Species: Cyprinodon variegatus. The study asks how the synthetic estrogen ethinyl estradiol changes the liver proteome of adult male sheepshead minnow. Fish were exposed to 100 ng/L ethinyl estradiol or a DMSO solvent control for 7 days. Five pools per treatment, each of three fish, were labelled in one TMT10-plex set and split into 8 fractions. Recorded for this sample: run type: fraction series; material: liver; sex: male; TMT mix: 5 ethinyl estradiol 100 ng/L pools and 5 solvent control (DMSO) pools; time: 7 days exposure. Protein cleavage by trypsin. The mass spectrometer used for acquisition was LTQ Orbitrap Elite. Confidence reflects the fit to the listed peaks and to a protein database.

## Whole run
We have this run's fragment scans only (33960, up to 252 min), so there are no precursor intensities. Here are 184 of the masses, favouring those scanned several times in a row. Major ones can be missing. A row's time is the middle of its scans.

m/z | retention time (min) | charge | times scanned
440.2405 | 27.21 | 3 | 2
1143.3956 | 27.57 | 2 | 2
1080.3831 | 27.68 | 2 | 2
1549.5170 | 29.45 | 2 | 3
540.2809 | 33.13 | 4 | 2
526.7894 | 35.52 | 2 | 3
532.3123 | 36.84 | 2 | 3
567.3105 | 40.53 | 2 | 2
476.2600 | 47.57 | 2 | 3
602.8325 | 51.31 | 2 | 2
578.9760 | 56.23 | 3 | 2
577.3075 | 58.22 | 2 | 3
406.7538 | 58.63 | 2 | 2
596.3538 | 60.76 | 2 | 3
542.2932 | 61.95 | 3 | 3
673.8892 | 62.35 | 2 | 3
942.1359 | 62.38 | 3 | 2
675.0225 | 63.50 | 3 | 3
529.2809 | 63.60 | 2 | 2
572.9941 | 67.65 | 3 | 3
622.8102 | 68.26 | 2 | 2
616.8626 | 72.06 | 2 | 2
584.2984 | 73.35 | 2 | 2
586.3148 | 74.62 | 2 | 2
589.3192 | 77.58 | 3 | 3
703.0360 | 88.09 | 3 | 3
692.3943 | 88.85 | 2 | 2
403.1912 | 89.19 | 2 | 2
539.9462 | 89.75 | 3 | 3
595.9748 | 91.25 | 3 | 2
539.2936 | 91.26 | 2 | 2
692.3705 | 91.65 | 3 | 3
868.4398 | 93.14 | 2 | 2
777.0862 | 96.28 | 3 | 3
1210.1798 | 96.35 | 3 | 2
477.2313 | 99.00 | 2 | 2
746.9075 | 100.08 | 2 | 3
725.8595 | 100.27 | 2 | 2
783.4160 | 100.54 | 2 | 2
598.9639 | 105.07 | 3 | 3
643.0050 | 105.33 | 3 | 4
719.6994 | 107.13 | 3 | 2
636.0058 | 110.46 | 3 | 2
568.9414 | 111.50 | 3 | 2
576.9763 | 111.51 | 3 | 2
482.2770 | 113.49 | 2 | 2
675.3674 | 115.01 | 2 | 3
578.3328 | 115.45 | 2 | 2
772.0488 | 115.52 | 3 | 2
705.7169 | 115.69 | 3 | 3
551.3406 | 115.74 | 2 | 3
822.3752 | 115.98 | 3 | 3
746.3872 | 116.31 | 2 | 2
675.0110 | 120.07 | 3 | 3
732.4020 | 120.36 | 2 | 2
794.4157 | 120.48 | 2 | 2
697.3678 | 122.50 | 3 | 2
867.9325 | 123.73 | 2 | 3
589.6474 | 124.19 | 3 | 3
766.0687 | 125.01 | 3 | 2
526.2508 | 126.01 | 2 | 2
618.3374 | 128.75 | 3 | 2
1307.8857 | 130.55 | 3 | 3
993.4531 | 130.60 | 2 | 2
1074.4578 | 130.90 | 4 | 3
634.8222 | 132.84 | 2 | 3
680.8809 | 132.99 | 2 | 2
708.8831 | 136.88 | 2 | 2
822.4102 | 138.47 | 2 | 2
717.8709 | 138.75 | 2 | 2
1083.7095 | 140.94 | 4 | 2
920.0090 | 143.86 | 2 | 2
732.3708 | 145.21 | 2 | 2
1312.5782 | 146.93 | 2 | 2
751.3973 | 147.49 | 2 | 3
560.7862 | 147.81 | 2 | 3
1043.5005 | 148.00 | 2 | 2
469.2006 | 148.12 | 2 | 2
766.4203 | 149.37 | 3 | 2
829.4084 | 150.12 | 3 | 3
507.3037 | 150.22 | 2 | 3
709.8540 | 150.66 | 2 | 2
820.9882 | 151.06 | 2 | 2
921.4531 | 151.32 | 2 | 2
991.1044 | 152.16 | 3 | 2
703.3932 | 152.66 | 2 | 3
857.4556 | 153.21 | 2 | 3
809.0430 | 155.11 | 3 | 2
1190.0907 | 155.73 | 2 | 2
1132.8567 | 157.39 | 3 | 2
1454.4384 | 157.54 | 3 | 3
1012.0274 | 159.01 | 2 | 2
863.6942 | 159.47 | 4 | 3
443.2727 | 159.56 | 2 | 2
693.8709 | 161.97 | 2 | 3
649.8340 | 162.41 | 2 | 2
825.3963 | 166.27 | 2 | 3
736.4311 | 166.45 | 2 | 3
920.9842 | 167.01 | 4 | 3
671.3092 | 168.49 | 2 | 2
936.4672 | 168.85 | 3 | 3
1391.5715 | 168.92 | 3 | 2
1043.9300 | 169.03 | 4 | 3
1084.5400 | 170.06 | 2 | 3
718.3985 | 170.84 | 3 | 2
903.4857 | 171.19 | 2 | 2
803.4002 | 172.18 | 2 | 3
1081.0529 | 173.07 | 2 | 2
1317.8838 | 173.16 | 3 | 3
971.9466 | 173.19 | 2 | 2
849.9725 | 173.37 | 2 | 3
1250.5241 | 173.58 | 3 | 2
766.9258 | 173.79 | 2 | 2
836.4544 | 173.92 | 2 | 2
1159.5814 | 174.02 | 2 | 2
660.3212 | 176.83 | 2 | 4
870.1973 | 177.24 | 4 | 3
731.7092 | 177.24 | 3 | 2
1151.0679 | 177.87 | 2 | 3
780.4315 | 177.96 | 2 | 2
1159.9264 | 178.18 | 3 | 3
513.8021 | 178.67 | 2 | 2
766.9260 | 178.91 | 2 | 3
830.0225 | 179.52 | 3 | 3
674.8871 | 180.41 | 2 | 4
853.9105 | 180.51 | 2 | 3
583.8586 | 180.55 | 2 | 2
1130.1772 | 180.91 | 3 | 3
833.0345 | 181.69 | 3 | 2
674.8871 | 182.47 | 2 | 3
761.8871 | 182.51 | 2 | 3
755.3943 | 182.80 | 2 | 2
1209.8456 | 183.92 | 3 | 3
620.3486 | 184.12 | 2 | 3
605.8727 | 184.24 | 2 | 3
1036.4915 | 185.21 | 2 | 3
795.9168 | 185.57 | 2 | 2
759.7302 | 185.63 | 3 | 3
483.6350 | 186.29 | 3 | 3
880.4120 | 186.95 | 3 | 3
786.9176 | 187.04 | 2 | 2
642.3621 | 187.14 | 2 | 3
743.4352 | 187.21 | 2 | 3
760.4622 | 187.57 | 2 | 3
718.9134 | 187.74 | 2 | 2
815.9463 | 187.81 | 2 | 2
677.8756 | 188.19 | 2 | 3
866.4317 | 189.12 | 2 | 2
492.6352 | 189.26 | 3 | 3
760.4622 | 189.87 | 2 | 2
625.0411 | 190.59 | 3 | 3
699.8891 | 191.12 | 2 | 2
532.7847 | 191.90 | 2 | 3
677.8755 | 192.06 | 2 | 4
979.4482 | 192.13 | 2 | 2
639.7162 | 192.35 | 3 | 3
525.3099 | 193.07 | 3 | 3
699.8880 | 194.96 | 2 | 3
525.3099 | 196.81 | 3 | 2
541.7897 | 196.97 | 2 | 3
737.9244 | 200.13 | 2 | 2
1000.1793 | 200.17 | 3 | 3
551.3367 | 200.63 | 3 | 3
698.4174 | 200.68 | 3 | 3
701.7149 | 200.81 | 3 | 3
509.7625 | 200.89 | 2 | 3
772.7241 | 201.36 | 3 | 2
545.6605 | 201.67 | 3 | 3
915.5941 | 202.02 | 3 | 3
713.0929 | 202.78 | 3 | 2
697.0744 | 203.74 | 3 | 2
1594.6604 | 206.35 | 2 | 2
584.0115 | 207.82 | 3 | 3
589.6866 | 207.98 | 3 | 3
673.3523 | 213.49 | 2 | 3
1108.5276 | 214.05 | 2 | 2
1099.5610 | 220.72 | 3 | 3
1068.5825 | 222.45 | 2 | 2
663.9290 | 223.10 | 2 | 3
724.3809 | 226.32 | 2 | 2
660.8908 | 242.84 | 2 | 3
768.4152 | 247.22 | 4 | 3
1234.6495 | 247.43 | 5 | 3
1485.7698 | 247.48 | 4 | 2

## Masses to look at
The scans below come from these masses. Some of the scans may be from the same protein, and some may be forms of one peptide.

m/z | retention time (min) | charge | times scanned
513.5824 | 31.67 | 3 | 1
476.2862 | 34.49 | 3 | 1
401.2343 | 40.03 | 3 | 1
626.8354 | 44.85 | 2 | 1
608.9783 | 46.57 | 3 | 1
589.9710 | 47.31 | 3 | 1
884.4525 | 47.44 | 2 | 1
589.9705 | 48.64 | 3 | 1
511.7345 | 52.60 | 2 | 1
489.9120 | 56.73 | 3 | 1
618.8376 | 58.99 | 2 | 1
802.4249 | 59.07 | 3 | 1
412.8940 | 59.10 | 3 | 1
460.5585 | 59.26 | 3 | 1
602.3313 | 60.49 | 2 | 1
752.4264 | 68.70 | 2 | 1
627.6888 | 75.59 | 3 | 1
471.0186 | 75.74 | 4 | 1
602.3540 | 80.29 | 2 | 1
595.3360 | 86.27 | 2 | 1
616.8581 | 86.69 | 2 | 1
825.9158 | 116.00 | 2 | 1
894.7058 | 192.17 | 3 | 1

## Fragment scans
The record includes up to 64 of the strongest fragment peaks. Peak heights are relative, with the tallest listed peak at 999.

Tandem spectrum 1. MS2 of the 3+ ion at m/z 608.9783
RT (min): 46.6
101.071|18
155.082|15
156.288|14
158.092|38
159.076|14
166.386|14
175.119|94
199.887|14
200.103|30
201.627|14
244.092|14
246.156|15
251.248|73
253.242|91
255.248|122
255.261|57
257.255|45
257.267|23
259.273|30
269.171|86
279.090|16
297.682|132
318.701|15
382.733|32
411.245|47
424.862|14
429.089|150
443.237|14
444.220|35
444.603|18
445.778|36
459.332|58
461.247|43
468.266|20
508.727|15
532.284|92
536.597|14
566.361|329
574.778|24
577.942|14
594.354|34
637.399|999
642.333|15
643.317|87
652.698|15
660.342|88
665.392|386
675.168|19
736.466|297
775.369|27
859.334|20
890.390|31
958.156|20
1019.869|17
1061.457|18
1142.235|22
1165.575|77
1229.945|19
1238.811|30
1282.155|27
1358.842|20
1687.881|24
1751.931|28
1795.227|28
Fragment matches: y1 +R = 175.119 | y2 +A = 246.156 | y4 +QS = 461.247 | y5 +A = 532.284 | y6 +Q = 660.342 | y7 +D = 775.369 | y8 +D = 890.390 | y10 +GN = 1061.457 | b2²⁺ +[TMT6plex]-LH[Carbamidomethyl] = 269.171 | b3 +G = 594.354 | b3²⁺ = 297.682 | b4 +A = 665.392 | b5²⁺ +V = 382.733 | b6²⁺ +G = 411.245 | b7²⁺ +N = 468.266 | b9 +DD = 1165.575 | y1-NH3 = 158.092 | y4-H2O = 443.237 | y4-NH3 = 444.220 | y6-H2O = 642.333 | y6-NH3 = 643.317 | b9-NH3²⁺ = 574.778 | a3 = 566.361 | a4 = 637.399 | internal SA = 159.076 | internal QA = 200.103 | internal DQ = 244.092 | Q immonium = 101.071
First choice: [TMT6plex]-LH[Carbamidomethyl]GAVGNDDQAQSAR
Estimated probability: 75%
Source protein: Apolipoprotein A-II (A0A3Q2DAA4), if the peptide is right

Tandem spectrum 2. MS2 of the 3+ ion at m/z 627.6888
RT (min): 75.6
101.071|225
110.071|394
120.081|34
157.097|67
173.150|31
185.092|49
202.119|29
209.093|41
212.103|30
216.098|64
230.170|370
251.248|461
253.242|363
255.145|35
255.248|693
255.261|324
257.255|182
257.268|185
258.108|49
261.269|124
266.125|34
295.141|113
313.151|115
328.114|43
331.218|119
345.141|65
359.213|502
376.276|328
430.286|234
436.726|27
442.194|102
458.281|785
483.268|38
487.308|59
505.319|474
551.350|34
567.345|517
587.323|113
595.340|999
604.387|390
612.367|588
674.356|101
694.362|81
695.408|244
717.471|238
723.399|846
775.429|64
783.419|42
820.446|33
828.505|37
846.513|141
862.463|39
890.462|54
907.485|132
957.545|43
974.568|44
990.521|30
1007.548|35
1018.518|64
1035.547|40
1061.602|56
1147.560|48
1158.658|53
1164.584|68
Fragment matches: y1 +K[TMT6plex] = 376.276 | y2 +E = 505.319 | y3 +V = 604.387 | y4 +L = 717.471 | y5 +E = 846.513 | y6 +Q = 974.568 | y7 +S = 1061.602 | y8 +P = 1158.658 | b1 +[TMT6plex]-E = 359.213 | b2 +V = 458.281 | b3 +H = 595.340 | b4 +Q = 723.399 | b5 +P = 820.446 | b6 +S = 907.485 | b7 +Q = 1035.547 | b8 +E = 1164.584 | y2-H2O = 487.308 | y5-H2O = 828.505 | y6-NH3 = 957.545 | b6-NH3 = 890.462 | b7-NH3 = 1018.518 | b8-NH3 = 1147.560 | a1 = 331.218 | a2 = 430.286 | a3 = 567.345 | a4 = 695.408 | a7 = 1007.548 | internal PS-CO = 157.097 | internal PS = 185.092 | internal SQ = 216.098 | internal QE = 258.108 | internal HQ = 266.125 | internal QPS-H2O = 295.141 | internal QPS = 313.151 | internal SQE = 345.141 | internal PSQE = 442.194 | Q immonium = 101.071 | H immonium = 110.071 | cleaved tag = 230.170
First choice: [TMT6plex]-EVHQPSQELVEK[TMT6plex]
Estimated probability: 99%
Source protein: Apolipoprotein A-II (A0A3Q2DAA4)

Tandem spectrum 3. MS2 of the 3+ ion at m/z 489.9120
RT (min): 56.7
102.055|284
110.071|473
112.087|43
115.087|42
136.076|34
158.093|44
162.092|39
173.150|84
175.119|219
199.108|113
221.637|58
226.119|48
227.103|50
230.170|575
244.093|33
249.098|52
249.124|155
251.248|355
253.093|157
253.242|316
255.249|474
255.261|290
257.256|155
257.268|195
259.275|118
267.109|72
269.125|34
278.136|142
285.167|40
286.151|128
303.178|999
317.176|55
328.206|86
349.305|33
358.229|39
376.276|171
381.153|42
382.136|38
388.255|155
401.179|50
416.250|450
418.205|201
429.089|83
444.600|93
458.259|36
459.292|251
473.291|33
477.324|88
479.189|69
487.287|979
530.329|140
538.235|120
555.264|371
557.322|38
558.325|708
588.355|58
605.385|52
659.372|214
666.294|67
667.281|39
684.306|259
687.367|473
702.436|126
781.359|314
Fragment matches: y1 +R = 175.119 | y2 +Q = 303.178 | y3 +D = 418.205 | y4 +H = 555.264 | y4²⁺ = 278.136 | y5 +E = 684.306 | y6 +P = 781.359 | b1 +[TMT6plex]-W = 416.250 | b2 +A = 487.287 | b3 +A = 558.325 | b4 +E = 687.367 | y1-NH3 = 158.093 | y2-H2O = 285.167 | y2-NH3 = 286.151 | y3-NH3 = 401.179 | y4-NH3 = 538.235 | y5-H2O = 666.294 | y5-NH3 = 667.281 | a1 = 388.255 | a2 = 459.292 | a3 = 530.329 | a4 = 659.372 | internal EP-CO = 199.108 | internal EP = 227.103 | internal DQ = 244.093 | internal EH-H2O = 249.098 | internal HD = 253.093 | internal EH = 267.109 | internal HDQ = 381.153 | internal EHD = 382.136 | internal PEHD = 479.189 | E immonium = 102.055 | H immonium = 110.071 | R-NH3 immonium = 112.087 | cleaved tag = 230.170
First choice: [TMT6plex]-WAAEPEHDQR
Estimated probability: 99%
Source protein: Cytochrome c1, heme protein, mitochondrial (A0A3Q2GAD7)

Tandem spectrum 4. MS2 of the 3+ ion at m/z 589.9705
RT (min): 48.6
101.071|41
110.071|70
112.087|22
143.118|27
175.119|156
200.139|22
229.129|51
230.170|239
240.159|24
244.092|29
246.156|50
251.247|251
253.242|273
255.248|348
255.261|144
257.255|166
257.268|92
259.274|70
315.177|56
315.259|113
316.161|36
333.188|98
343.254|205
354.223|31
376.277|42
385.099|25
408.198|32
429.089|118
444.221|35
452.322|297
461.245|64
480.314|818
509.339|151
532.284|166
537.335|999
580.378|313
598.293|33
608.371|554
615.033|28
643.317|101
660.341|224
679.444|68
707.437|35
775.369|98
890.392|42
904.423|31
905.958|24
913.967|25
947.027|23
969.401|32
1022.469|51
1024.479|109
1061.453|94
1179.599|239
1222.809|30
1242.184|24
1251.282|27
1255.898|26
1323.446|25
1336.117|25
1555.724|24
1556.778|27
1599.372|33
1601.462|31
Fragment matches: y1 +R = 175.119 | y2 +A = 246.156 | y3 +S = 333.188 | y4 +Q = 461.245 | y5 +A = 532.284 | y6 +Q = 660.341 | y7 +D = 775.369 | y8 +D = 890.392 | y10 +GN = 1061.453 | b1 +[TMT6plex]-L = 343.254 | b2 +H = 480.314 | b3 +G = 537.335 | b4 +A = 608.371 | b5 +V = 707.437 | b5²⁺ = 354.223 | y2-NH3 = 229.129 | y3-H2O = 315.177 | y3-NH3 = 316.161 | y4-NH3 = 444.221 | y6-NH3 = 643.317 | a1 = 315.259 | a2 = 452.322 | a3 = 509.339 | a4 = 580.378 | a5 = 679.444 | internal DQ = 244.092 | Q immonium = 101.071 | H immonium = 110.071 | R-NH3 immonium = 112.087 | cleaved tag = 230.170
First choice: [TMT6plex]-LHGAVGNDDQAQSAR
Estimated probability: 99%
Source protein: Apolipoprotein A-II (A0A3Q2DAA4)

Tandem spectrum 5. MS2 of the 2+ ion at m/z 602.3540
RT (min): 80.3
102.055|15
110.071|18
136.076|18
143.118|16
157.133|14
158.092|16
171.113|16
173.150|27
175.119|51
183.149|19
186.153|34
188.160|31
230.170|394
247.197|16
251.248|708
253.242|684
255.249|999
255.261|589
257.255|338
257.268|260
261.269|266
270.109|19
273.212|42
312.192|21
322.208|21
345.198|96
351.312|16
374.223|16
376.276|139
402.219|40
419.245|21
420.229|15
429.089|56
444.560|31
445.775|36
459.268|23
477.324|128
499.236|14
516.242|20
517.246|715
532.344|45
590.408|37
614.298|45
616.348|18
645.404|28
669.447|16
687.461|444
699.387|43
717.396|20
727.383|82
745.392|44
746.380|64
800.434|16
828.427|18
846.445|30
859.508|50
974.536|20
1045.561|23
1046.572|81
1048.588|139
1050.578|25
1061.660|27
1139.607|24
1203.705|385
Fragment matches: y1 +K[TMT6plex] = 376.276 | y2 +T = 477.324 | y3 +L = 590.408 | y4 +P = 687.461 | y6 +GD = 859.508 | b1 +[TMT6plex]-D = 345.198 | b2 +G = 402.219 | b3 +D = 517.246 | b4 +P = 614.298 | b5 +L = 727.383 | b6 +T = 828.427 | y4-H2O = 669.447 | b3-H2O = 499.236 | a2 = 374.223 | a5 = 699.387 | a6 = 800.434 | precursor = 1203.705 | internal GDP = 270.109 | internal PLT = 312.192 | cleaved tag = 230.170
First choice: [TMT6plex]-DGDPLTK[TMT6plex]
Estimated probability: 99%
Source protein: Lactoylglutathione lyase (A0A3Q2CG04)

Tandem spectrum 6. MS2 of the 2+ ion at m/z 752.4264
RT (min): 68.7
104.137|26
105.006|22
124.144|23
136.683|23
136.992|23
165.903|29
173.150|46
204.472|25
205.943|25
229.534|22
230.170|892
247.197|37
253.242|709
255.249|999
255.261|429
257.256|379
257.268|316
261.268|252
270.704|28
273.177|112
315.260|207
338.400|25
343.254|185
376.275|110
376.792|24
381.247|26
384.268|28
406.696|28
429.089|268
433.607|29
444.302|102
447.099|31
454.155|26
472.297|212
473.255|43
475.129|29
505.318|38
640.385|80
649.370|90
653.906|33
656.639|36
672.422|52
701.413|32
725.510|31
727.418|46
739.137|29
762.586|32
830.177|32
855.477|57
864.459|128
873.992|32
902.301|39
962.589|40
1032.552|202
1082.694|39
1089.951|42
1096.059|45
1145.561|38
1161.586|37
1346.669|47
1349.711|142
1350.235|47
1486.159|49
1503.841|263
Fragment matches: y1 +K[TMT6plex] = 376.275 | y2 +E = 505.318 | y4 +GS = 649.370 | y6 +SQ = 864.459 | y8 +PA = 1032.552 | y9 +E = 1161.586 | b1 +[TMT6plex]-I = 343.254 | b2 +E = 472.297 | b4 +PA = 640.385 | b5 +S = 727.418 | b6 +Q = 855.477 | a1 = 315.260 | a2 = 444.302 | precursor = 1503.841 | cleaved tag = 230.170
First choice: [TMT6plex]-IEPASQGSEK[TMT6plex]
Estimated probability: 99%
Source protein: Microsomal triglyceride transfer protein (A0A3Q2CVG4)

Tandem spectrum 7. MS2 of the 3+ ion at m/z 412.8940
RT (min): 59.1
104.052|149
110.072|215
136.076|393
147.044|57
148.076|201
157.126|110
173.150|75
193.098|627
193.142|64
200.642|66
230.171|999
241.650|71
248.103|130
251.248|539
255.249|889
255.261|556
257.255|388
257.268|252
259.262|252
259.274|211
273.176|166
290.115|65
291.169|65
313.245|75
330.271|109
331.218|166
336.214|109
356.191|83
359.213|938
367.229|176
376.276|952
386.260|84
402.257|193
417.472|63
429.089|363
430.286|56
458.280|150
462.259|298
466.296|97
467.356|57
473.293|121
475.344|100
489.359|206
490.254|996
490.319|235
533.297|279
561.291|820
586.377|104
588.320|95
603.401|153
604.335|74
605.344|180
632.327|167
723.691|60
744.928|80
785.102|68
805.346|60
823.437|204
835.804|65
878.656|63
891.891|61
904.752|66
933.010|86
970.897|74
Fragment matches: y1 +K[TMT6plex] = 376.276 | y2 +N = 490.319 | y3 +D = 605.344 | b1 +[TMT6plex]-E = 359.213 | b2 +M = 490.254 | b3 +A = 561.291 | b4 +A = 632.327 | y2-NH3 = 473.293 | y3-NH3 = 588.320 | a1 = 331.218 | a2 = 462.259 | a3 = 533.297 | a4 = 604.335 | M immonium = 104.052 | cleaved tag = 230.171
First choice: [TMT6plex]-EMAADNK[TMT6plex]
Estimated probability: 98%
Source protein: Stress-70 protein, mitochondrial (A0A3Q2G7D8)

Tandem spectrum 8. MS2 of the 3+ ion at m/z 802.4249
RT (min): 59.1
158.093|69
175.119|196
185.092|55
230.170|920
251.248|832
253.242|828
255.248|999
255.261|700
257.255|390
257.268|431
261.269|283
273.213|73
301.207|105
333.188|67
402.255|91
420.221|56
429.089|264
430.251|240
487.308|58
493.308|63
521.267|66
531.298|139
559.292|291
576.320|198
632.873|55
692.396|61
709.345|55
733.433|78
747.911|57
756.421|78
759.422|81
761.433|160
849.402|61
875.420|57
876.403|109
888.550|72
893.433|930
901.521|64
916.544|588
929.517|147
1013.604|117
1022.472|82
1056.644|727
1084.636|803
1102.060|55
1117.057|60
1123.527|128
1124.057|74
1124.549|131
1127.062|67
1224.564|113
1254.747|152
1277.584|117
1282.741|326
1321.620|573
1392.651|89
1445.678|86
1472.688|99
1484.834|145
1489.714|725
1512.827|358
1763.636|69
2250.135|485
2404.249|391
Fragment matches: y1 +R = 175.119 | y3 +GT = 333.188 | y4 +S = 420.221 | y5 +T = 521.267 | y7 +ST = 709.345 | y9 +PS = 893.433 | y10 +E = 1022.472 | y11 +T = 1123.527 | y12 +T = 1224.564 | y13 +P = 1321.620 | y14 +A = 1392.651 | y15 +P = 1489.714 | b1 +[TMT6plex]-A = 301.207 | b2 +E = 430.251 | b3 +E = 559.292 | b4 +K[TMT6plex] = 916.544 | b5 +P = 1013.604 | b6 +A = 1084.636 | b8 +PT = 1282.741 | b9²⁺ +T = 692.396 | b10 +E = 1512.827 | y1-NH3 = 158.093 | y9-H2O = 875.420 | y9-NH3 = 876.403 | y15-NH3 = 1472.688 | b8-H2O²⁺ = 632.873 | b10-H2O²⁺ = 747.911 | a1 = 273.213 | a2 = 402.255 | a3 = 531.298 | a4 = 888.550 | a6 = 1056.644 | a8 = 1254.747 | a10 = 1484.834 | internal PS = 185.092 | internal EK[TMT6plex] = 487.308 | cleaved tag = 230.170
First choice: [TMT6plex]-AEEK[TMT6plex]PAPTTEPSSTTSGTR
Estimated probability: 99%
Source protein: UV excision repair protein RAD23 (A0A3Q2EG78)

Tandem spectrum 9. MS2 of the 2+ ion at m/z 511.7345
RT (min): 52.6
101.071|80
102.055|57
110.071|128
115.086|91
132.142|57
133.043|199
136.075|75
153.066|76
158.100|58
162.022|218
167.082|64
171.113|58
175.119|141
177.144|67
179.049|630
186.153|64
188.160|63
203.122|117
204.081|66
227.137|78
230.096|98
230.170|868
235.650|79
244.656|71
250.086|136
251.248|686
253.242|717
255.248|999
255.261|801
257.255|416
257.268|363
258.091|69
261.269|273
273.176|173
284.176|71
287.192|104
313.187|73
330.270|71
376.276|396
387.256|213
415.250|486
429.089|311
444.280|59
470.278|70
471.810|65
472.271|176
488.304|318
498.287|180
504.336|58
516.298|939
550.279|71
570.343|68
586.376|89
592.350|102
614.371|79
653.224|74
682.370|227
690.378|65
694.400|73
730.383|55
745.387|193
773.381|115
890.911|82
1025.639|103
Fragment matches: y1 +C[Carbamidomethyl] = 179.049 | y2 +A = 250.086 | b1 +[TMT6plex]-G = 287.192 | b2 +Q = 415.250 | b3 +T = 516.298 | b5 +PC[Carbamidomethyl] = 773.381 | b3-H2O = 498.287 | a2 = 387.256 | a3 = 488.304 | a5 = 745.387 | Q immonium = 101.071 | C(cam) immonium = 133.043 | cleaved tag = 230.170
First choice: [TMT6plex]-GQTPC[Carbamidomethyl]AC[Carbamidomethyl]
Estimated probability: 95%
Source protein: Ketohexokinase (A0A3Q2CV54)

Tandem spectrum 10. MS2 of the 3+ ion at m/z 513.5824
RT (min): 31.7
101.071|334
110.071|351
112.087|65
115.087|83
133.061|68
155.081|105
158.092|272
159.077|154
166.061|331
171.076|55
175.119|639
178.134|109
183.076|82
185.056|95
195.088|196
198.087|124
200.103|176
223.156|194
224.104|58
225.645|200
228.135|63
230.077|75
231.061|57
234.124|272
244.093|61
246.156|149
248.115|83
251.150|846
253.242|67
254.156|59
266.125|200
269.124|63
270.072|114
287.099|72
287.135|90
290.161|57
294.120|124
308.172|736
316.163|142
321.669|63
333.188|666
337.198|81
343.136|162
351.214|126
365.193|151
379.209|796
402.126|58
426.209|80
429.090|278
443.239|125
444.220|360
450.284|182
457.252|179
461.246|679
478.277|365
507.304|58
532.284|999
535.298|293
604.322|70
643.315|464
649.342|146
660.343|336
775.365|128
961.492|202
Relative to scan 4, this peptide measures about 229.16 Da lighter. Shared peaks include that scan's y1, y2, y3, y4, y5, y6 and y7. Shifted by that mass: scan 4's b2 to 251.150, b3 to 308.172, b4 to 379.209, b5 to 478.277.
Fragment matches: y1 +R = 175.119 | y2 +A = 246.156 | y3 +S = 333.188 | y4 +Q = 461.246 | y5 +A = 532.284 | y6 +Q = 660.343 | y7 +D = 775.365 | b2 +LH = 251.150 | b3 +G = 308.172 | b4 +A = 379.209 | b5 +V = 478.277 | b6 +G = 535.298 | b7 +N = 649.342 | y1-NH3 = 158.092 | y3-NH3 = 316.163 | y4-H2O = 443.239 | y4-NH3 = 444.220 | y6-NH3 = 643.315 | y6-H2O²⁺ = 321.669 | b3-H2O = 290.161 | a2 = 223.156 | a4 = 351.214 | a5 = 450.284 | a6 = 507.304 | internal SA = 159.077 | internal HG = 195.088 | internal QA = 200.103 | internal GAV = 228.135 | internal ND = 230.077 | internal DD = 231.061 | internal DQ = 244.093 | internal HGA = 266.125 | internal AQS-H2O = 269.124 | internal GND = 287.099 | internal AQS = 287.135 | internal HGAV = 365.193 | internal GNDD = 402.126 | Q immonium = 101.071 | H immonium = 110.071 | R-NH3 immonium = 112.087
First choice: LHGAVGNDDQAQSAR
Estimated probability: 99%
Source protein: Apolipoprotein A-II (A0A3Q2DAA4)

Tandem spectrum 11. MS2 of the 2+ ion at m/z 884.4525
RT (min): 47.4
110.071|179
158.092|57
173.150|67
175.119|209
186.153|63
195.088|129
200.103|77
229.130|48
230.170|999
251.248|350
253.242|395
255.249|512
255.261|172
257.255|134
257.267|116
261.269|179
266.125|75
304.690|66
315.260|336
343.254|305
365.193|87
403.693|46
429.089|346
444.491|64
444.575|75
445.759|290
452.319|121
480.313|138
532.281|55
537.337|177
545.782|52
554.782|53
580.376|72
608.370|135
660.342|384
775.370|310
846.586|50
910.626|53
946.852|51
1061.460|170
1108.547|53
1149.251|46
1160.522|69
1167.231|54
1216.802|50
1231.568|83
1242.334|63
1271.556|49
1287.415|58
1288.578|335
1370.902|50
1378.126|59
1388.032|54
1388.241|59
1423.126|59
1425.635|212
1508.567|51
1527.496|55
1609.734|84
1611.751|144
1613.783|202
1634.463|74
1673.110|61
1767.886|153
Same neutral mass as scan 4, at another charge. The peaks in common include scan 4's b2, b3, b4, y1, y5, y6, y7 and y10.
Fragment matches: y1 +R = 175.119 | y5 = 532.281 | y6 +Q = 660.342 | y7 +D = 775.370 | y10 +GND = 1061.460 | y11 +V = 1160.522 | y12 +A = 1231.568 | y13 +G = 1288.578 | y14 +H = 1425.635 | b1 +[TMT6plex]-L = 343.254 | b2 +H = 480.313 | b3 +G = 537.337 | b4 +A = 608.370 | b9 = 1108.547 | b9²⁺ = 554.782 | y1-NH3 = 158.092 | y2-NH3 = 229.130 | y13-NH3 = 1271.556 | b9-H2O²⁺ = 545.782 | a1 = 315.260 | a2 = 452.319 | a4 = 580.376 | precursor = 1767.886 | internal HGA = 266.125 | internal HGAV = 365.193 | H immonium = 110.071 | cleaved tag = 230.170
First choice: [TMT6plex]-LHGAVGNDDQAQSAR
Estimated probability: 99%
Source protein: Apolipoprotein A-II (A0A3Q2DAA4)

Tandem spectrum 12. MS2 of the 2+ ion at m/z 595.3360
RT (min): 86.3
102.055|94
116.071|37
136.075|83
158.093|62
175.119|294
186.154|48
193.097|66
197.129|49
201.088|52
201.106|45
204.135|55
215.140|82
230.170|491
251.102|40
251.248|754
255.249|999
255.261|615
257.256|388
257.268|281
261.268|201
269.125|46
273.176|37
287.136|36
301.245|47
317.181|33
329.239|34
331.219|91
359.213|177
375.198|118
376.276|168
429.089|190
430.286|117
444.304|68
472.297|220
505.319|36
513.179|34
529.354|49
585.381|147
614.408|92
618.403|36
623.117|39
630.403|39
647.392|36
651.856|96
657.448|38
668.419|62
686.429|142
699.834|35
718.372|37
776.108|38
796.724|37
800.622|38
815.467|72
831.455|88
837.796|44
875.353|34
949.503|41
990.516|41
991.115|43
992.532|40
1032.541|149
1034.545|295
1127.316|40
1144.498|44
Fragment matches: y1 +R = 175.119 | y3 +AE = 375.198 | y6 +LTE = 718.372 | y7 +L = 831.455 | b1 +[TMT6plex]-E = 359.213 | b2 +L = 472.297 | b3 +L = 585.381 | b4 +T = 686.429 | b5 +E = 815.467 | y1-NH3 = 158.093 | y2-NH3 = 287.136 | b4-H2O = 668.419 | a1 = 331.219 | a2 = 444.304 | E immonium = 102.055 | cleaved tag = 230.170
First choice: [TMT6plex]-ELLTEAER
Estimated probability: 98%
Source protein: Kynurenine 3-monooxygenase (KMO, A0A3Q2CHD3)

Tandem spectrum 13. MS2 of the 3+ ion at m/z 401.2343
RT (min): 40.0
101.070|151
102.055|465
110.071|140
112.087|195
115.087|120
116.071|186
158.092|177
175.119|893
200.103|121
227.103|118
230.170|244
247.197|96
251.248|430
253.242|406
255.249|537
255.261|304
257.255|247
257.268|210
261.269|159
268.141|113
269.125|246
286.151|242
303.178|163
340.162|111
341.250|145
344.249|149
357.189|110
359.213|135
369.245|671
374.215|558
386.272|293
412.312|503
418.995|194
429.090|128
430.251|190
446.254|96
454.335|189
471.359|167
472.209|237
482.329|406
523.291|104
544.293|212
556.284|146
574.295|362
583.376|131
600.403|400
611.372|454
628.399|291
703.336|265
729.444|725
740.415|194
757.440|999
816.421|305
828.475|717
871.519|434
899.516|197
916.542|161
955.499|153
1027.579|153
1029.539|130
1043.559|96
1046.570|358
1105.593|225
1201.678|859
Fragment matches: y1 +R = 175.119 | y2 +Q = 303.178 | y3 +A = 374.215 | y5 +EA = 574.295 | y6 +E = 703.336 | y7 +L = 816.421 | b1 +[TMT6plex]-R = 386.272 | b3 +LE = 628.399 | b4 +E = 757.440 | b5 +A = 828.475 | b6 +A = 899.516 | b7 +Q = 1027.579 | y1-NH3 = 158.092 | y2-NH3 = 286.151 | y3-NH3 = 357.189 | y5-H2O = 556.284 | b2-NH3 = 482.329 | b3-NH3 = 611.372 | b4-NH3 = 740.415 | a2 = 471.359 | a3 = 600.403 | a4 = 729.444 | a6 = 871.519 | precursor = 1201.678 | internal AQ = 200.103 | Q immonium = 101.070 | E immonium = 102.055 | R-NH3 immonium = 112.087 | cleaved tag = 230.170
First choice: [TMT6plex]-RLEEAAQR
Estimated probability: 99%
Source protein: PAT complex subunit CCDC47 (A0A3Q2CV64)

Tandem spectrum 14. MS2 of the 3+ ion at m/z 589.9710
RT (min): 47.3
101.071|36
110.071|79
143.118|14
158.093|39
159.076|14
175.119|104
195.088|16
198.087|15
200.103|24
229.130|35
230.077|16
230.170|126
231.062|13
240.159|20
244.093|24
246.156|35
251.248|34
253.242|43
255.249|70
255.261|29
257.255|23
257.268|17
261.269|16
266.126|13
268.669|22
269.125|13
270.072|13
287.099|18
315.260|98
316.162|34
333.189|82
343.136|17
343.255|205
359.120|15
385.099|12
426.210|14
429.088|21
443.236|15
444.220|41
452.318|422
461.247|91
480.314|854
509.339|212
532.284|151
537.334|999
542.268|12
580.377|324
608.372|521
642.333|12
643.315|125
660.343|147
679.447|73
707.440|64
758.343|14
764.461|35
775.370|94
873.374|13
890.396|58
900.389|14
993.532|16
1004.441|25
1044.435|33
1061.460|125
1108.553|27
The same neutral mass as scan 11, at another charge and at about the same time. Recurring here: that scan's b3, b4, b9, y1, y5, y6, y7 and y10.
Fragment matches: y1 +R = 175.119 | y2 +A = 246.156 | y3 +S = 333.189 | y4 +Q = 461.247 | y5 +A = 532.284 | y6 +Q = 660.343 | y7 +D = 775.370 | y8 +D = 890.396 | y9 +N = 1004.441 | y10 +G = 1061.460 | b1 +[TMT6plex]-L = 343.255 | b2 +H = 480.314 | b3 +G = 537.334 | b4 +A = 608.372 | b5 +V = 707.440 | b6 +G = 764.461 | b8 +ND = 993.532 | b9 +D = 1108.553 | y1-NH3 = 158.093 | y2-NH3 = 229.130 | y3-NH3 = 316.162 | y4-H2O = 443.236 | y4-NH3 = 444.220 | y6-H2O = 642.333 | y6-NH3 = 643.315 | y7-NH3 = 758.343 | y8-NH3 = 873.374 | y10-NH3 = 1044.435 | a1 = 315.260 | a2 = 452.318 | a3 = 509.339 | a4 = 580.377 | a5 = 679.447 | internal SA = 159.076 | internal HG = 195.088 | internal QA = 200.103 | internal ND = 230.077 | internal DD = 231.062 | internal DQ = 244.093 | internal HGA = 266.126 | internal GND = 287.099 | internal DDQ = 359.120 | Q immonium = 101.071 | H immonium = 110.071 | cleaved tag = 230.170
First choice: [TMT6plex]-LHGAVGNDDQAQSAR
Estimated probability: 99%
Source protein: Apolipoprotein A-II (A0A3Q2DAA4)

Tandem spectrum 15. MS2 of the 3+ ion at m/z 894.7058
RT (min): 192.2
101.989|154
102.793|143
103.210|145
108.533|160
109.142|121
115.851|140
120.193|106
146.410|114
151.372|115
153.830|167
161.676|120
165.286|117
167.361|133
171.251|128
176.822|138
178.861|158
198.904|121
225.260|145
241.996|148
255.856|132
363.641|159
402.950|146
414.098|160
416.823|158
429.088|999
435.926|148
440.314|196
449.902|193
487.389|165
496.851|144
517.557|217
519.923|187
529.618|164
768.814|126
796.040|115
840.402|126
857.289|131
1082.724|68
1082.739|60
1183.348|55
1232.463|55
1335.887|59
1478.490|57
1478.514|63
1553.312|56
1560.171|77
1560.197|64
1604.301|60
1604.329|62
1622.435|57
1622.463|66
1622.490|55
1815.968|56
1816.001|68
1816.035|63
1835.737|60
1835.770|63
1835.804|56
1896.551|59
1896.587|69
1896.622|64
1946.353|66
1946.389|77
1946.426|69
Fragment matches: no ion series assigned
First choice: no peptide assigned

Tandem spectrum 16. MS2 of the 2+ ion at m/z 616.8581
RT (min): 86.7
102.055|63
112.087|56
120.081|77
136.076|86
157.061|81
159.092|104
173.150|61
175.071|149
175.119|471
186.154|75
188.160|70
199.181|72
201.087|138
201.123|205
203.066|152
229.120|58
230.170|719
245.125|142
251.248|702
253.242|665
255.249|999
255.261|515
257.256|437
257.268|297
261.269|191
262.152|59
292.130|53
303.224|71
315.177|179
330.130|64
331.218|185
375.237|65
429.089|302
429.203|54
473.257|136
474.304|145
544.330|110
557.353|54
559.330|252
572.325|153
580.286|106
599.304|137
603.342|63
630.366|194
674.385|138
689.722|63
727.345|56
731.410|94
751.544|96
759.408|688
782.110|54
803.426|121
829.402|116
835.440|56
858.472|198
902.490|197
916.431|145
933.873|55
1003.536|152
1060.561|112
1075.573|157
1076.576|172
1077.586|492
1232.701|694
Fragment matches: y1 +R = 175.119 | y2 +S = 262.152 | y3 +L = 375.237 | y4 +V = 474.304 | y5 +E = 603.342 | y6 +A = 674.385 | y7 +E = 803.426 | y8 +V = 902.490 | b1 +[TMT6plex]-T = 331.218 | b3 +VE = 559.330 | b4 +A = 630.366 | b5 +E = 759.408 | b6 +V = 858.472 | y2-NH3 = 245.125 | a1 = 303.224 | a5 = 731.410 | precursor = 1232.701 | internal EAE = 330.130 | E immonium = 102.055 | R-NH3 immonium = 112.087 | cleaved tag = 230.170
First choice: [TMT6plex]-TVEAEVLSR
Estimated probability: 99%
Source protein: BOS complex subunit NCLN (A0A3Q2G5M2)

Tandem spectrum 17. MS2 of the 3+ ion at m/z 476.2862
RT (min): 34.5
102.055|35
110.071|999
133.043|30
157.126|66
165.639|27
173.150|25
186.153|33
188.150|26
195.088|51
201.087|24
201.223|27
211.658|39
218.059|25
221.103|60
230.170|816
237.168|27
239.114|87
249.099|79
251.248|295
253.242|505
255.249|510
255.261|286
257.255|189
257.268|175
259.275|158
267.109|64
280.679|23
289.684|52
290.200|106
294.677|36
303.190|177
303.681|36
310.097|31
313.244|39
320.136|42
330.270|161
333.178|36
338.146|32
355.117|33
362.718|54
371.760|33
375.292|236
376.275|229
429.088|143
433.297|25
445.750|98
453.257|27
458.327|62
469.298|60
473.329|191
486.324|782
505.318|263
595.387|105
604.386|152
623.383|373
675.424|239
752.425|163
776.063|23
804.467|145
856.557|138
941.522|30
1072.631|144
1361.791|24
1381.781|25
Fragment matches: y1 +K[TMT6plex] = 376.275 | y2 +E = 505.318 | y3 +V = 604.386 | y4 +A = 675.424 | y5 +E = 804.467 | y6 +H = 941.522 | b2 +K[TMT6plex]Q = 486.324 | b3 +H = 623.383 | b4 +E = 752.425 | b2-NH3 = 469.298 | b3-H2O²⁺ = 303.190 | b3-NH3²⁺ = 303.681 | b6-NH3²⁺ = 453.257 | a1 = 330.270 | a2 = 458.327 | a3 = 595.387 | internal EA = 201.087 | internal HE-CO = 239.114 | internal HE-H2O = 249.099 | internal HE = 267.109 | internal HEA-H2O = 320.136 | internal HEA = 338.146 | E immonium = 102.055 | H immonium = 110.071 | cleaved tag = 230.170
First choice: K[TMT6plex]QHEAVEK[TMT6plex]
Estimated probability: 90%
Source protein: C-type lectin domain family 17, member A-like (A0A3Q2EJN7)

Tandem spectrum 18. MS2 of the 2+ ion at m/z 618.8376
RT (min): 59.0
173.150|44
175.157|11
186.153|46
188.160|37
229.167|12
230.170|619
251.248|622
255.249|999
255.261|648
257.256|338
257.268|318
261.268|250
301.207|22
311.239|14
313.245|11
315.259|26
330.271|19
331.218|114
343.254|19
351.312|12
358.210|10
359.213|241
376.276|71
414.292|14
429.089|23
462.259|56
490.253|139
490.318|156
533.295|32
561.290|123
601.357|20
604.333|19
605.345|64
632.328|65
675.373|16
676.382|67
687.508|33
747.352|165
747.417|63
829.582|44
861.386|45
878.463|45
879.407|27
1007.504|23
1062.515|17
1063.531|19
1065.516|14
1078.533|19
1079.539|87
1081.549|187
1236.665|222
The same neutral mass as scan 7, in a different charge state and at about the same time. Shared peaks include scan 7's b1, b2, b3, b4, y1, y2 and y3.
Fragment matches: y1 +K[TMT6plex] = 376.276 | y2 +N = 490.318 | y3 +D = 605.345 | y4 +A = 676.382 | y5 +A = 747.417 | y6 +M = 878.463 | b1 +[TMT6plex]-E = 359.213 | b2 +M = 490.253 | b3 +A = 561.290 | b4 +A = 632.328 | b5 +D = 747.352 | a1 = 331.218 | a2 = 462.259 | a3 = 533.295 | a4 = 604.333 | precursor = 1236.665 | cleaved tag = 230.170
First choice: [TMT6plex]-EMAADNK[TMT6plex]
Estimated probability: 99%
Source protein: Stress-70 protein, mitochondrial (A0A3Q2G7D8)

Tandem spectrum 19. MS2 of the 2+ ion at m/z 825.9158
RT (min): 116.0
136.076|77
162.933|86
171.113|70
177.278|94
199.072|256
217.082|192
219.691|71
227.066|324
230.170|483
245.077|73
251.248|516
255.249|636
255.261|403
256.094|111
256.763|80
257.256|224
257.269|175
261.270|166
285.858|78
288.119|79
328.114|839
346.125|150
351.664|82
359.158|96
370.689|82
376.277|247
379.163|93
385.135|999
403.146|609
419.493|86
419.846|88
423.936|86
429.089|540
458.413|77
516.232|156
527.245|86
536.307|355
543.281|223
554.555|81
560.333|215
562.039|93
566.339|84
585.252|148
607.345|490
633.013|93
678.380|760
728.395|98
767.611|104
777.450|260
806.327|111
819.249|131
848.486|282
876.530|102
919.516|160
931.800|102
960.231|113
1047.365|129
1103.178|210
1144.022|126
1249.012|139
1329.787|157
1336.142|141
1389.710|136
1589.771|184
Fragment matches: y1 +K[TMT6plex] = 376.277 | y2 +C[Carbamidomethyl] = 536.307 | y3 +A = 607.345 | y4 +A = 678.380 | y5 +V = 777.450 | y6 +A = 848.486 | y7 +A = 919.516 | b2 +[Acetyl]-SD = 245.077 | b3 +T = 346.125 | b4 +G = 403.146 | b5 +L = 516.232 | b2-H2O = 227.066 | b3-H2O = 328.114 | b4-H2O = 385.135 | b6-H2O = 585.252 | a2 = 217.082 | internal GL = 171.113 | internal SEA = 288.119 | internal SEAA = 359.158 | cleaved tag = 230.170
First choice: [Acetyl]-SDTGLSEAAVAAC[Carbamidomethyl]K[TMT6plex]
Estimated probability: 99%
Source protein: Lactoylglutathione lyase (A0A3Q2CG04)

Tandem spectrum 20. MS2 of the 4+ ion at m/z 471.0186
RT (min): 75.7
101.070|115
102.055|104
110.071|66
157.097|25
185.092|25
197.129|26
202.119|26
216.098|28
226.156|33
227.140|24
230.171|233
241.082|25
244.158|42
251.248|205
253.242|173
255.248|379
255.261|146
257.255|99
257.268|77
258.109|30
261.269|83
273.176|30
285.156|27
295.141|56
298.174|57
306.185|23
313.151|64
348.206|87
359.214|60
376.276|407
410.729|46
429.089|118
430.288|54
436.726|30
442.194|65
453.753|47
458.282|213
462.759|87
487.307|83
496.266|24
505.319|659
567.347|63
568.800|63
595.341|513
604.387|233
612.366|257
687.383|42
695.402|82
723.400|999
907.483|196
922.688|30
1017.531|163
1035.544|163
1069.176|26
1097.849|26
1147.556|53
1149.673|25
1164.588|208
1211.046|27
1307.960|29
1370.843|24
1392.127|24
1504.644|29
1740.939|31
The same neutral mass as scan 2, at another charge and at about the same time. The peaks in common include scan 2's b3, b4, b6, b7, b8, y1, y2 and y3.
Fragment matches: y1 +K[TMT6plex] = 376.276 | y2 +E = 505.319 | y3 +V = 604.387 | b1 +[TMT6plex]-E = 359.214 | b2 +V = 458.282 | b3 +H = 595.341 | b3²⁺ = 298.174 | b4 +Q = 723.400 | b5²⁺ +P = 410.729 | b6 +S = 907.483 | b7 +Q = 1035.544 | b8 +E = 1164.588 | y2-H2O = 487.307 | y2-H2O²⁺ = 244.158 | b7-H2O = 1017.531 | b8-NH3 = 1147.556 | a2 = 430.288 | a3 = 567.347 | a4 = 695.402 | internal PS-CO = 157.097 | internal PS = 185.092 | internal SQ = 216.098 | internal QE = 258.109 | internal QPS-H2O = 295.141 | internal QPS = 313.151 | internal PSQE = 442.194 | Q immonium = 101.070 | E immonium = 102.055 | H immonium = 110.071 | cleaved tag = 230.171
First choice: [TMT6plex]-EVHQPSQELVEK[TMT6plex]
Estimated probability: 99%
Source protein: Apolipoprotein A-II (A0A3Q2DAA4)

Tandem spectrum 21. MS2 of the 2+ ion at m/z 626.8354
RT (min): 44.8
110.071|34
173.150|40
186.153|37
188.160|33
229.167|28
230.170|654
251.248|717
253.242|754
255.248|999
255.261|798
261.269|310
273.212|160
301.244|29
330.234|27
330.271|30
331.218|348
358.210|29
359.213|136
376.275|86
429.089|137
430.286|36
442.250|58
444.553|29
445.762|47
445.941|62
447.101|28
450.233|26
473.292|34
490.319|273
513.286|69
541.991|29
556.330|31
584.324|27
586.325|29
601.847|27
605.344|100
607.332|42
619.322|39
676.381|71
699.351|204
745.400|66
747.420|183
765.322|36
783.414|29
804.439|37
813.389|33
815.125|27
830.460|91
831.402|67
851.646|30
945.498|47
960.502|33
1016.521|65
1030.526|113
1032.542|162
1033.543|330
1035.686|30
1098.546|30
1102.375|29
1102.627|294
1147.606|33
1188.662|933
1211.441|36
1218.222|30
Relative to scan 18, the neutral mass is about 16.00 Da heavier. Shared peaks include that scan's b1, y1, y2, y3, y4 and y5.
Fragment matches: y1 +K[TMT6plex] = 376.275 | y2 +N = 490.319 | y3 +D = 605.344 | y4 +A = 676.381 | y5 +A = 747.420 | b1 +[TMT6plex]-E = 359.213 | y2-NH3 = 473.292 | y6-CH4SO = 830.460 | b2-CH4SO = 442.250 | b3-CH4SO = 513.286 | b4-CH4SO = 584.324 | b5-CH4SO = 699.351 | b6-CH4SO = 813.389 | a1 = 331.218 | cleaved tag = 230.170
First choice: [TMT6plex]-EM[Oxidation]AADNK[TMT6plex]
Estimated probability: 90%
Source protein: Stress-70 protein, mitochondrial (A0A3Q2G7D8)

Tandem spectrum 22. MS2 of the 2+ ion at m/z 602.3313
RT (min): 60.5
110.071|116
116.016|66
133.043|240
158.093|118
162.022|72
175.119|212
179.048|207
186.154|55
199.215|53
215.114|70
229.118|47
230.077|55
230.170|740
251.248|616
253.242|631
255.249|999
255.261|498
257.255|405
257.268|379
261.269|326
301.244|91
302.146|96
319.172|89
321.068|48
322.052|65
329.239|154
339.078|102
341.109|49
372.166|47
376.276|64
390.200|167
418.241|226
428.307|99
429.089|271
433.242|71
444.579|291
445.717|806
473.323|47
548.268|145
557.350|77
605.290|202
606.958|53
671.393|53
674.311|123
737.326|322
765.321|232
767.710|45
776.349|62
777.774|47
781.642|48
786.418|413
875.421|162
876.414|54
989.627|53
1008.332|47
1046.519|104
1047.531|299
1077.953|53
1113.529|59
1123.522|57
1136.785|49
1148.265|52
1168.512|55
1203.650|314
Fragment matches: y1 +R = 175.119 | y3 +SG = 319.172 | y4 +V = 418.241 | y7 +END = 776.349 | y8 +V = 875.421 | b1 +[TMT6plex]-V = 329.239 | b2 +V = 428.307 | b3 +E = 557.350 | b4 +N = 671.393 | b5 +D = 786.418 | y1-NH3 = 158.093 | y2-NH3 = 215.114 | y3-NH3 = 302.146 | a1 = 301.244 | precursor = 1203.650 | cleaved tag = 230.170
First choice: [TMT6plex]-VVENDVSGR
Estimated probability: 99%
Source protein: Microsomal triglyceride transfer protein (A0A3Q2CVG4)

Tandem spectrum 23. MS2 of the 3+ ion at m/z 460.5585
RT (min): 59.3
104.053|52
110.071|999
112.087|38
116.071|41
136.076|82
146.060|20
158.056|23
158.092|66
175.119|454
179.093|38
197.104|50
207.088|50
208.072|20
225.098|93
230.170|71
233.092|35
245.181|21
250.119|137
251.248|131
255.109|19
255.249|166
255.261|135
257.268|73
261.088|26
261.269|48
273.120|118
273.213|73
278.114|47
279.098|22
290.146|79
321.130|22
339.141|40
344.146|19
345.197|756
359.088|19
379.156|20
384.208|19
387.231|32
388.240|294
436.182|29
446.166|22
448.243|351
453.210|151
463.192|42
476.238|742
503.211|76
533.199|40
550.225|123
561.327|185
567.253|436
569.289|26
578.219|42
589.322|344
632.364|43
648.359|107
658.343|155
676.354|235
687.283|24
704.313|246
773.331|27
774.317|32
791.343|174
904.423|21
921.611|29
Fragment matches: y1 +R = 175.119 | y2 +D = 290.146 | y3 +Y = 453.210 | y4 +N = 567.253 | y5 +H = 704.313 | y6 +S = 791.343 | y7 +I = 904.423 | b1 +[TMT6plex]-D = 345.197 | b2 +M = 476.238 | b3 +I = 589.322 | b4 +S = 676.354 | y1-NH3 = 158.092 | y2-NH3 = 273.120 | y3-NH3 = 436.182 | y4-NH3 = 550.225 | y5-NH3 = 687.283 | y5-NH3²⁺ = 344.146 | y6-H2O = 773.331 | y6-NH3 = 774.317 | b4-H2O = 658.343 | a2 = 448.243 | a3 = 561.327 | a4 = 648.359 | internal SH-CO = 197.104 | internal SH-H2O = 207.088 | internal SH = 225.098 | internal NY-CO = 250.119 | internal NY = 278.114 | internal YD = 279.098 | internal SHN-H2O = 321.130 | internal SHN = 339.141 | M immonium = 104.053 | H immonium = 110.071 | R-NH3 immonium = 112.087 | Y immonium = 136.076 | cleaved tag = 230.170
First choice: [TMT6plex]-DMISHNYDR
Estimated probability: 99%
Source protein: Microsomal triglyceride transfer protein (A0A3Q2CVG4)

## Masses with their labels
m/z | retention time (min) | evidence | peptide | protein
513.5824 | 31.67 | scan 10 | LHGAVGNDDQAQSAR | Apolipoprotein A-II (A0A3Q2DAA4)
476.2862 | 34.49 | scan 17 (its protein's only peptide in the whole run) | K[TMT6plex]QHEAVEK[TMT6plex] | C-type lectin domain family 17, member A-like (A0A3Q2EJN7) (rests on one peptide)
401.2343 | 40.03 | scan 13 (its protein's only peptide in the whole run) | [TMT6plex]-RLEEAAQR | PAT complex subunit CCDC47 (A0A3Q2CV64) (rests on one peptide)
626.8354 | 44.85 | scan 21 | [TMT6plex]-EM[Oxidation]AADNK[TMT6plex] | Stress-70 protein, mitochondrial (A0A3Q2G7D8)
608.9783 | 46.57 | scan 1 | [TMT6plex]-LH[Carbamidomethyl]GAVGNDDQAQSAR (uncertain) | Apolipoprotein A-II (A0A3Q2DAA4), if the peptide is right
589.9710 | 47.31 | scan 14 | [TMT6plex]-LHGAVGNDDQAQSAR | Apolipoprotein A-II (A0A3Q2DAA4)
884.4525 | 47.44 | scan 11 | [TMT6plex]-LHGAVGNDDQAQSAR | Apolipoprotein A-II (A0A3Q2DAA4)
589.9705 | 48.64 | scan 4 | [TMT6plex]-LHGAVGNDDQAQSAR | Apolipoprotein A-II (A0A3Q2DAA4)
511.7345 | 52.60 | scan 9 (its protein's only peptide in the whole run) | [TMT6plex]-GQTPC[Carbamidomethyl]AC[Carbamidomethyl] | Ketohexokinase (A0A3Q2CV54) (rests on one peptide)
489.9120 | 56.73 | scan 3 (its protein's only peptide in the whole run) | [TMT6plex]-WAAEPEHDQR | Cytochrome c1, heme protein, mitochondrial (A0A3Q2GAD7) (rests on one peptide)
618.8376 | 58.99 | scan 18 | [TMT6plex]-EMAADNK[TMT6plex] | Stress-70 protein, mitochondrial (A0A3Q2G7D8)
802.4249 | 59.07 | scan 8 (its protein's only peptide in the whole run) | [TMT6plex]-AEEK[TMT6plex]PAPTTEPSSTTSGTR | UV excision repair protein RAD23 (A0A3Q2EG78) (rests on one peptide)
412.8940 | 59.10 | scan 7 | [TMT6plex]-EMAADNK[TMT6plex] | Stress-70 protein, mitochondrial (A0A3Q2G7D8)
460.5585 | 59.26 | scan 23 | [TMT6plex]-DMISHNYDR | Microsomal triglyceride transfer protein (A0A3Q2CVG4)
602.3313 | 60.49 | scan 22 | [TMT6plex]-VVENDVSGR | Microsomal triglyceride transfer protein (A0A3Q2CVG4)
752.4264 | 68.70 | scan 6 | [TMT6plex]-IEPASQGSEK[TMT6plex] | Microsomal triglyceride transfer protein (A0A3Q2CVG4)
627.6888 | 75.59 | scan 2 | [TMT6plex]-EVHQPSQELVEK[TMT6plex] | Apolipoprotein A-II (A0A3Q2DAA4)
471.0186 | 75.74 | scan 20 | [TMT6plex]-EVHQPSQELVEK[TMT6plex] | Apolipoprotein A-II (A0A3Q2DAA4)
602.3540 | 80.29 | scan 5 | [TMT6plex]-DGDPLTK[TMT6plex] | Lactoylglutathione lyase (A0A3Q2CG04)
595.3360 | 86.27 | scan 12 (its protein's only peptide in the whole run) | [TMT6plex]-ELLTEAER | KMO (rests on one peptide)
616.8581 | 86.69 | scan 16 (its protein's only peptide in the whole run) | [TMT6plex]-TVEAEVLSR | BOS complex subunit NCLN (A0A3Q2G5M2) (rests on one peptide)
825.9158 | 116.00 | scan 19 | [Acetyl]-SDTGLSEAAVAAC[Carbamidomethyl]K[TMT6plex] | Lactoylglutathione lyase (A0A3Q2CG04)
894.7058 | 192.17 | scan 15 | not assigned | -

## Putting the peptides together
- Scans 2, 4, 10, 11, 14 and 20: 2 peptides of Apolipoprotein A-II (A0A3Q2DAA4). These scans cover residues 61-72 and 91-105 of its 176 residues. Scan 1 may belong here too.
- Scans 5 and 19: 2 peptides of Lactoylglutathione lyase (A0A3Q2CG04). These scans cover residues 2-22 of its 179 residues.
- Scans 6, 22 and 23: 3 peptides of Microsomal triglyceride transfer protein (A0A3Q2CVG4). These scans cover residues 92-101, 168-176 and 602-610 of its 889 residues.